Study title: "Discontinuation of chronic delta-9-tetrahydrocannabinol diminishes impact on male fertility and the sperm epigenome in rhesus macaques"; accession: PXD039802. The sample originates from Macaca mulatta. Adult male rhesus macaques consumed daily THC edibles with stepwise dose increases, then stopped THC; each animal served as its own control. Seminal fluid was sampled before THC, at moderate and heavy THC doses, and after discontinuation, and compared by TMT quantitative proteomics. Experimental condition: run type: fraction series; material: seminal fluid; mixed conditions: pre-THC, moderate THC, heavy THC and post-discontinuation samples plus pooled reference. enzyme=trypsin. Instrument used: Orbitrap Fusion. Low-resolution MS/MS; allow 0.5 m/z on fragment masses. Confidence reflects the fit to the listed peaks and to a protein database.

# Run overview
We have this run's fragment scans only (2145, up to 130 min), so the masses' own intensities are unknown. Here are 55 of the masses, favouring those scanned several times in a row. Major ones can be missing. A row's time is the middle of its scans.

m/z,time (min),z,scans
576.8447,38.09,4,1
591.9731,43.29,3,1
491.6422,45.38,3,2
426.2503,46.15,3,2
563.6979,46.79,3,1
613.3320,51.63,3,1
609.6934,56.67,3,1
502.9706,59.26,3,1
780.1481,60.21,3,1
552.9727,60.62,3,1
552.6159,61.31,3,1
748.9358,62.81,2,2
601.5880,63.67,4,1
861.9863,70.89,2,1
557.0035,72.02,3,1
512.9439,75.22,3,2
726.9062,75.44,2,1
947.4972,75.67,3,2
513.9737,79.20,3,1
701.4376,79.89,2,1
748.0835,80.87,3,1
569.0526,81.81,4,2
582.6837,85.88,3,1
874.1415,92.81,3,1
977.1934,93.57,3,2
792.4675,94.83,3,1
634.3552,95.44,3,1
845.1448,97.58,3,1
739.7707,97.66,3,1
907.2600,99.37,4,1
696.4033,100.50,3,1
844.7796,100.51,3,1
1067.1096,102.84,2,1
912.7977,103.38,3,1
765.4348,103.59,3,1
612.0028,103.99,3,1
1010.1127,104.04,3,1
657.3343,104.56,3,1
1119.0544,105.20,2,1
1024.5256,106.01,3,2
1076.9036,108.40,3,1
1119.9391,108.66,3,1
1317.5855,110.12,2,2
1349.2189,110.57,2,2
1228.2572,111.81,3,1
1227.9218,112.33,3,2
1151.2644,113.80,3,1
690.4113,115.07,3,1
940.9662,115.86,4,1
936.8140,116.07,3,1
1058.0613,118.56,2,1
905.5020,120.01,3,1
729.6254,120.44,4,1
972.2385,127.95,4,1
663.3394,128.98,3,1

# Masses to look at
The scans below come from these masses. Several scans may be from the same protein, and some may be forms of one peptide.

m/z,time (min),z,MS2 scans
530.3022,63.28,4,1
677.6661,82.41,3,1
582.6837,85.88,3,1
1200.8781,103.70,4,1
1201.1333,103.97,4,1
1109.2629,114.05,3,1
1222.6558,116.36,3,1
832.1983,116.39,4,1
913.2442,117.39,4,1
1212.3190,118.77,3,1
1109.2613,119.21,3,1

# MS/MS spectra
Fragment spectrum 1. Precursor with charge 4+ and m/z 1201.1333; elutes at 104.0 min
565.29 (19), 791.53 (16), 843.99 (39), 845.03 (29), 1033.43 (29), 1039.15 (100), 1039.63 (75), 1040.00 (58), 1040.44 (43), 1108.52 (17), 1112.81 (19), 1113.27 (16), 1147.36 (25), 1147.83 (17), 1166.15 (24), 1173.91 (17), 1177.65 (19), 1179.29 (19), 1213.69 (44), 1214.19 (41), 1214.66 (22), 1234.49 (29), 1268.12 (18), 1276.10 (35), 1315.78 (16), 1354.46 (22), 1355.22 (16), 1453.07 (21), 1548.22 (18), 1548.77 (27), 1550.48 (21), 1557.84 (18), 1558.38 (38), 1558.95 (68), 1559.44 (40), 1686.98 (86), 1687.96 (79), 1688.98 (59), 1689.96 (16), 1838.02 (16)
Interpreted peaks: {"1686.98": "y11", "843.99": "y11^2", "565.29": "b4^2", "1453.07": "b7 +PII", "1557.84": "b22^2", "1039.15": "b22^3", "1548.77": "b22-H2O^2", "1687.96": "y11+i"}
Putative peptide: (+304.21)-TYQK(+304.21)PIIQSEYGAETIVGFHQDPPLMFTEEYQK(+304.21) as its M+1 isotope
Match confidence: 0.25
Not ruled out: (+304.21)-TYQK(+304.21)PIIQ(+0.98)SEYGAETIVGFHQDPPLMFTEEYQK(+304.21) 0.15
From: Beta-glucuronidase (GUSB, H9YYQ3), if the peptide is right

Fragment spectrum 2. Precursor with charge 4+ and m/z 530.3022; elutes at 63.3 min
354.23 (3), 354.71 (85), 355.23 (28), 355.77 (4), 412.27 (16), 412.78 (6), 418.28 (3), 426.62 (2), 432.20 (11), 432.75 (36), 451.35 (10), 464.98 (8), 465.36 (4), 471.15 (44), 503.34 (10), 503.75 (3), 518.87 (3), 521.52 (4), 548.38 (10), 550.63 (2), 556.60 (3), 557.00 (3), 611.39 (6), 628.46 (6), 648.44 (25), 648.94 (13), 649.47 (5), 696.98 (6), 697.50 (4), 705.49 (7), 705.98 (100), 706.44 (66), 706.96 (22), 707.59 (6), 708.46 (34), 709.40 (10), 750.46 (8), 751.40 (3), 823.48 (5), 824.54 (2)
Interpreted peaks: {"451.35": "y1 +K(+304.21)", "611.39": "y2 +C(+57.02)", "708.46": "y3 +P", "354.71": "y3^2", "823.48": "y4 +D", "412.27": "y4^2", "628.46": "y5^2 +K(+304.21)", "418.28": "b1 +(+304.21)-I", "750.46": "b4 +C(+57.02)GD", "432.20": "b5^2 +L", "648.44": "b6^2 +K(+304.21)", "705.98": "b7^2 +D", "709.40": "y3+i", "751.40": "b4+i", "824.54": "y4+i"}
Putative peptide: (+304.21)-IC(+57.02)GDLK(+304.21)DPC(+57.02)K(+304.21)
Match confidence: 0.99
From: Serine peptidase inhibitor, Kunitz type 4 (SPINT4, F7E004)

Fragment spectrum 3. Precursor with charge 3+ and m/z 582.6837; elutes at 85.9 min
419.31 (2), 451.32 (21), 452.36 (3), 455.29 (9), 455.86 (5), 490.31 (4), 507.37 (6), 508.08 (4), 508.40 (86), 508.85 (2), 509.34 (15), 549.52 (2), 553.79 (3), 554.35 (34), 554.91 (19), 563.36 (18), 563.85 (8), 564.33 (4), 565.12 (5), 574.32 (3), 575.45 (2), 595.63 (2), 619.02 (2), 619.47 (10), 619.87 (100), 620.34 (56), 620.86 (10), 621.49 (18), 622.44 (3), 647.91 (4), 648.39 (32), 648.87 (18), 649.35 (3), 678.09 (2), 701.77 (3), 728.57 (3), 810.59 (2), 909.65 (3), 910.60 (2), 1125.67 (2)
Interpreted peaks: {"451.32": "y1 +K(+304.21)", "508.40": "y2 +G", "621.49": "y3 +I", "810.59": "b5", "909.65": "b6 +V", "455.29": "b6^2", "1125.67": "b8 +SE", "563.36": "b8^2", "619.87": "b9^2 +I", "648.39": "b10^2 +G", "554.35": "b8-H2O^2", "619.47": "a4", "452.36": "y1+i", "622.44": "y3+i", "910.60": "b6+i"}
Putative peptide: (+304.21)-AALSYVSEIGK(+304.21)
Match confidence: 0.99
From: BPI fold containing family B member 2 (BPIFB2, A0A5F7Z812)

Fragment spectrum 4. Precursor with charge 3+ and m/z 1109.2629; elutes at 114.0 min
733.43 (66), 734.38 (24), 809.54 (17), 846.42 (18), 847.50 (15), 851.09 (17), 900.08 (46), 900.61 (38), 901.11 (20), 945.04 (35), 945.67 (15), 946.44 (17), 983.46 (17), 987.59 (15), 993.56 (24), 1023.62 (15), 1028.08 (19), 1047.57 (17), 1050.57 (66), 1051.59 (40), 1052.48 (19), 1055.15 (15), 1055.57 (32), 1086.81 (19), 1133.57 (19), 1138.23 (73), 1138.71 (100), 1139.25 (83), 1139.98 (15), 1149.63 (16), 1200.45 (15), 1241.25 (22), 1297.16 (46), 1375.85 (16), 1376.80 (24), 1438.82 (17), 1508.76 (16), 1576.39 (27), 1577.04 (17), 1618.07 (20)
Interpreted peaks: {"733.43": "y6", "846.42": "y7 +I", "993.56": "y8 +F", "1050.57": "y9 +G", "1149.63": "y10 +V", "1508.76": "y14", "1376.80": "b11", "1618.07": "b13 +QL", "809.54": "b13^2", "945.04": "b16^2 +TVA", "1138.71": "b20^2", "1297.16": "b23^2 +GFI", "1576.39": "b28^2", "851.09": "b14-H2O^2", "900.61": "b15-H2O^2", "734.38": "y6+i", "1051.59": "y9+i"}
Putative peptide: (+304.21)-LQ(+0.98)GTTSVLGDVQLTVASSNVGFIDTDQVR
Match confidence: 0.30
Not ruled out: (+304.21)-LQGTTSVLGDVQ(+0.98)LTVASSNVGFIDTDQVR 0.30; (+304.21)-LQGTTSVLGDVQLTVASSNVGFIDTDQVR as its M+1 isotope 0.20
From: BPI fold containing family B member 2 (BPIFB2, A0A5F7Z812), if the peptide is right

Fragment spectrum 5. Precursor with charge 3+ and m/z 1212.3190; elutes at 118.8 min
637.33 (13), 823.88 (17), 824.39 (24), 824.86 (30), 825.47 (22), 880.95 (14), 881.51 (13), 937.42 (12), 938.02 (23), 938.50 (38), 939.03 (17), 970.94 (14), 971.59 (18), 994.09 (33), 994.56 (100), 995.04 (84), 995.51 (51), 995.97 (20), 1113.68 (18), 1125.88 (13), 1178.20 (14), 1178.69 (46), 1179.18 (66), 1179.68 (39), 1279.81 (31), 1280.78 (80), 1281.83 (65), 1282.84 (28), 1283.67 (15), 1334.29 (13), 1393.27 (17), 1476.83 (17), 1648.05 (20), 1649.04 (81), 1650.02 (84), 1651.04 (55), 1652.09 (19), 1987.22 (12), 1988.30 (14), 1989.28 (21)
Interpreted peaks: {"971.59": "y5", "1280.78": "y8 +PIV", "1649.04": "y12", "881.51": "y13^2 +L", "938.50": "y14^2 +N", "1989.28": "y15 +L", "995.04": "y15^2", "637.33": "b9^2", "824.39": "b12^2 +IME", "937.42": "b14^2 +LN", "1987.22": "b15 +L", "994.09": "b15^2", "1178.20": "b19^2", "1281.83": "y8+i", "1650.02": "y12+i", "1988.30": "b15+i"}
Putative peptide: (+304.21)-HLEGMSDQAIMELNLPTGIPIVYELN(+0.98)K(+304.21)
Match confidence: 0.40
Not ruled out: (+304.21)-HLEGMSDQAIMELN(+0.98)LPTGIPIVYELNK(+304.21) 0.35
From: Phosphoglycerate mutase (PGAM2, G7MLE5), if the peptide is right

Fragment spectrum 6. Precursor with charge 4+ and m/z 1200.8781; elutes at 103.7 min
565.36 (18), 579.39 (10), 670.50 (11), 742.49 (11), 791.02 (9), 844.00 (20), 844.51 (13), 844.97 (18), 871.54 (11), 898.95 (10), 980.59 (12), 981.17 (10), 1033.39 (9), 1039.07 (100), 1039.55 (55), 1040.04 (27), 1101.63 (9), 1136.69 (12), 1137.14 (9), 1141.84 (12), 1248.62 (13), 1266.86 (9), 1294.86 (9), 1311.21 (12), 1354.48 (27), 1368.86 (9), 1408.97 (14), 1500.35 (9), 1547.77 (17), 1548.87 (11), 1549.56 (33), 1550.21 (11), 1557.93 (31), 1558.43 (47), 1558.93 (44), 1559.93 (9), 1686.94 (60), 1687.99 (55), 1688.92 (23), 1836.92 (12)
Interpreted peaks: {"579.39": "y2 +QK(+304.21)", "742.49": "y3 +Y", "871.54": "y4 +E", "1101.63": "y6 +TE", "1248.62": "y7 +F", "1686.94": "y11", "844.00": "y11^2", "1368.86": "y30^3", "565.36": "b4^2", "670.50": "b6^2 +PI", "898.95": "b10^2", "980.59": "b11^2 +Y", "1500.35": "b21^2", "1557.93": "b22^2 +D", "1039.07": "b22^3", "791.02": "b8^2 or y17^3", "1687.99": "y11+i"}
Putative peptide: (+304.21)-TYQK(+304.21)PIIQSEYGAETIVGFHQDPPLMFTEEYQK(+304.21)
Match confidence: 0.90
From: Beta-glucuronidase (GUSB, H9YYQ3)

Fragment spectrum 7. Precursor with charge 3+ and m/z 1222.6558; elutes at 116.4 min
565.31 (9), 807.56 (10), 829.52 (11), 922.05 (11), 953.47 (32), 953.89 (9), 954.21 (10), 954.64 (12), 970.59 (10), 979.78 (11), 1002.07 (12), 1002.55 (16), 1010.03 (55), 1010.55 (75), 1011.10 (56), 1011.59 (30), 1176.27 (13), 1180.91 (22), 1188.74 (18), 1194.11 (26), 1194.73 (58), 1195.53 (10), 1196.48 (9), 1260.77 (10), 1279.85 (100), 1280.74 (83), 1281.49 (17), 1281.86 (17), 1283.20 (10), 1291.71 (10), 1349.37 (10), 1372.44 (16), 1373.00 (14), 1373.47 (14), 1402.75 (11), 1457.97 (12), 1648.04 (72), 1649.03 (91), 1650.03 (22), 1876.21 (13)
Interpreted peaks: {"565.31": "y2 +NK(+304.21)", "807.56": "y4 +EL", "970.59": "y5 +Y", "1279.85": "y8 +PIV", "1648.04": "y12", "1402.75": "b10", "953.47": "b14^2", "1010.03": "b15^2 +L", "1194.11": "b19^2", "1280.74": "y8+i", "1649.03": "y12+i"}
Putative peptide: (+304.21)-HLEGM(+15.99)SDQAIM(+15.99)ELNLPTGIPIVYELNK(+304.21)
Match confidence: 0.90
From: Phosphoglycerate mutase (PGAM2, G7MLE5)

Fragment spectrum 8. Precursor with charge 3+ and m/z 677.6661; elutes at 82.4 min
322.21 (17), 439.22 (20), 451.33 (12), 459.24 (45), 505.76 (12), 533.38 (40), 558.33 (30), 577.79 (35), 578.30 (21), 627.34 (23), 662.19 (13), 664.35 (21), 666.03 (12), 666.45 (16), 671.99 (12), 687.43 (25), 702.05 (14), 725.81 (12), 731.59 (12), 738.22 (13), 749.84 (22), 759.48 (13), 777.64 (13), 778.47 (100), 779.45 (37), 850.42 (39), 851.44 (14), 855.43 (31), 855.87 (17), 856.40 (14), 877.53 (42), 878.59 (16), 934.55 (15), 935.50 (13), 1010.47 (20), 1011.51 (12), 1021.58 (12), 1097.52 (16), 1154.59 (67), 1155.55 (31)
Interpreted peaks: {"322.21": "y2 +FR", "459.24": "y3 +H", "558.33": "y4 +V", "687.43": "y5 +E", "850.42": "y6 +Y", "1010.47": "y7 +C(+57.02)", "505.76": "y7^2", "1097.52": "y8 +S", "1154.59": "y9 +G", "577.79": "y9^2", "627.34": "y10^2 +V", "749.84": "y12^2 +MN", "533.38": "b2 +(+304.21)-LD", "664.35": "b3 +M", "778.47": "b4 +N", "877.53": "b5 +V", "934.55": "b6 +G", "1021.58": "b7 +S", "855.43": "b12^2", "671.99": "p-H2O^3", "779.45": "b4+i", "851.44": "y6+i", "878.59": "b5+i", "1011.51": "y7+i", "1155.55": "y9+i"}
Putative peptide: (+304.21)-LDMNVGSC(+57.02)YEVHFR
Match confidence: 0.99
From: Serine peptidase inhibitor, Kunitz type 4 (SPINT4, F7E004)

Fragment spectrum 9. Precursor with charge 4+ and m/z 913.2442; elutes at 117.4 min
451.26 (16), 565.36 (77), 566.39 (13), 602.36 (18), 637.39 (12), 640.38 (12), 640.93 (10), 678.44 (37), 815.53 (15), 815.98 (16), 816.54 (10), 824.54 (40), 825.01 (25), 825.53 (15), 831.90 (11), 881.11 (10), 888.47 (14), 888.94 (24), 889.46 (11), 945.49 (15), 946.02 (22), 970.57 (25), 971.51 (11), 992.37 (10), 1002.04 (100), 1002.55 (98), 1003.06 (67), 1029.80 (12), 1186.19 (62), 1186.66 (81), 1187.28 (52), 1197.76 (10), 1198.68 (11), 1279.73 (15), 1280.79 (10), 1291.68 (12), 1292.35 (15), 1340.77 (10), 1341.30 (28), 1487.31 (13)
Compared with scan 7, the neutral mass is about 16.00 Da lighter. Recurring here: scan 7's y2, y5 and y8. Moved by the same mass, divided by the ion's charge: that scan's b14^2 to 945.49, b15^2 to 1002.04, b19^2 to 1186.19.
Interpreted peaks: {"451.26": "y1 +K(+304.21)", "565.36": "y2 +N", "678.44": "y3 +L", "970.57": "y5 +YE", "1279.73": "y8 +PIV", "640.38": "y8^2", "824.54": "y12^2", "881.11": "y13^2 +L", "637.39": "b9^2", "831.90": "b12^2 +IM(+15.99)E", "888.47": "b13^2 +L", "945.49": "b14^2 +N", "1002.04": "b15^2 +L", "1186.19": "b19^2", "1340.77": "b22^2 +PIV", "566.39": "y2+i", "971.51": "y5+i", "1280.79": "y8+i"}
Putative peptide: (+304.21)-HLEGMSDQAIM(+15.99)ELNLPTGIPIVYELNK(+304.21)
Match confidence: 0.85
From: Phosphoglycerate mutase (PGAM2, G7MLE5)

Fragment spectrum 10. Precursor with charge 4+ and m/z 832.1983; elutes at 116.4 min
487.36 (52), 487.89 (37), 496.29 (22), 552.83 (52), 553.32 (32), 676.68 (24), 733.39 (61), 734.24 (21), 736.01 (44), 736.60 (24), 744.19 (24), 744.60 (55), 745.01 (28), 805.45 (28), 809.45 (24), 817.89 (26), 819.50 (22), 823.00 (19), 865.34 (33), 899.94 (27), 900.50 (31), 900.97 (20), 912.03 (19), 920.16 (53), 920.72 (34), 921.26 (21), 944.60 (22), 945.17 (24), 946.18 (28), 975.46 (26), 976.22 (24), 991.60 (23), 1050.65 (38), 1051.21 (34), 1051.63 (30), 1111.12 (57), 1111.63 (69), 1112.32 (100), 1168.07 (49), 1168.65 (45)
Interpreted peaks: {"733.39": "y6", "1050.65": "y9 +GFI", "1111.12": "y21^2", "1168.07": "y22^2 +L", "805.45": "b5", "991.60": "b7 +SV", "944.60": "b16^2", "975.46": "y18^2 or y8-H2O", "734.24": "y6+i"}
Putative peptide: (+304.21)-LQGTTSVLGDVQLTVASSNVGFIDTDQVR as its M+1 isotope
Match confidence: 0.45
Not ruled out: (+304.21)-LQGTTSVLGDVQLTVASSN(+0.98)VGFIDTDQVR 0.05
From: BPI fold containing family B member 2 (BPIFB2, A0A5F7Z812), if the peptide is right

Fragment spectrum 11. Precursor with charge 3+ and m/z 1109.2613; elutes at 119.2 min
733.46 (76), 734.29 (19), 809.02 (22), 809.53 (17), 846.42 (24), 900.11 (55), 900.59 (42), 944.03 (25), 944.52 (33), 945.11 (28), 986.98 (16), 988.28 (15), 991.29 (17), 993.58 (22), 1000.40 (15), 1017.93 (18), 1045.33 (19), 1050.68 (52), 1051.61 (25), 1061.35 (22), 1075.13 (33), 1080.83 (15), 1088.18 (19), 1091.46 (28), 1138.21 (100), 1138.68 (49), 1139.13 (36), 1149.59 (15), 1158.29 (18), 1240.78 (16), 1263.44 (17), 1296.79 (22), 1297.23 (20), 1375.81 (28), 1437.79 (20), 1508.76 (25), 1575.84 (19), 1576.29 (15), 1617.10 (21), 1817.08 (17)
Interpreted peaks: {"733.46": "y6", "846.42": "y7 +I", "993.58": "y8 +F", "1050.68": "y9 +G", "1149.59": "y10 +V", "1437.79": "y13 +SSN", "1508.76": "y14 +A", "1375.81": "b11", "1617.10": "b13 +QL", "809.02": "b13^2", "1817.08": "b15 +TV", "944.52": "b16^2 +A", "988.28": "b17^2 +S", "1138.21": "b20^2 +SNV", "1296.79": "b23^2 +GFI", "1575.84": "b28^2", "900.11": "b15-H2O^2", "734.29": "y6+i", "1051.61": "y9+i"}
Putative peptide: (+304.21)-LQGTTSVLGDVQLTVASSNVGFIDTDQVR as its M+1 isotope
Match confidence: 0.85
From: BPI fold containing family B member 2 (BPIFB2, A0A5F7Z812)

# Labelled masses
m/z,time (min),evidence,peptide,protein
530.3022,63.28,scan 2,(+304.21)-IC(+57.02)GDLK(+304.21)DPC(+57.02)K(+304.21),SPINT4
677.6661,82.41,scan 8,(+304.21)-LDMNVGSC(+57.02)YEVHFR,SPINT4
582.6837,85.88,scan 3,(+304.21)-AALSYVSEIGK(+304.21),BPIFB2
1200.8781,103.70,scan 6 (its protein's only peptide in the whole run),(+304.21)-TYQK(+304.21)PIIQSEYGAETIVGFHQDPPLMFTEEYQK(+304.21),GUSB (rests on one peptide)
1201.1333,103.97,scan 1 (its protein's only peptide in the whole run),(+304.21)-TYQK(+304.21)PIIQSEYGAETIVGFHQDPPLMFTEEYQK(+304.21) as its M+1 isotope (only a guess),"GUSB, if the peptide is right (rests on one peptide)"
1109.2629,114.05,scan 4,(+304.21)-LQ(+0.98)GTTSVLGDVQLTVASSNVGFIDTDQVR (only a guess),"BPIFB2, if the peptide is right"
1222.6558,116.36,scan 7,(+304.21)-HLEGM(+15.99)SDQAIM(+15.99)ELNLPTGIPIVYELNK(+304.21),PGAM2
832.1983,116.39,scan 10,(+304.21)-LQGTTSVLGDVQLTVASSNVGFIDTDQVR as its M+1 isotope (only a guess),"BPIFB2, if the peptide is right"
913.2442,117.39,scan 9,(+304.21)-HLEGMSDQAIM(+15.99)ELNLPTGIPIVYELNK(+304.21),PGAM2
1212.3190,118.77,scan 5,(+304.21)-HLEGMSDQAIMELNLPTGIPIVYELN(+0.98)K(+304.21) (only a guess),"PGAM2, if the peptide is right"
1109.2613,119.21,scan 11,(+304.21)-LQGTTSVLGDVQLTVASSNVGFIDTDQVR as its M+1 isotope,BPIFB2

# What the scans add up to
- Scans 2 and 8: 2 peptides of Serine peptidase inhibitor, Kunitz type 4 (SPINT4, F7E004). These scans cover residues 33-56 of its 101 residues.
- Scans 3 and 11: 2 peptides of BPI fold containing family B member 2 (BPIFB2, A0A5F7Z812). These scans cover residues 32-42 and 375-403 of its 458 residues. Scans 4 and 10 may belong here too.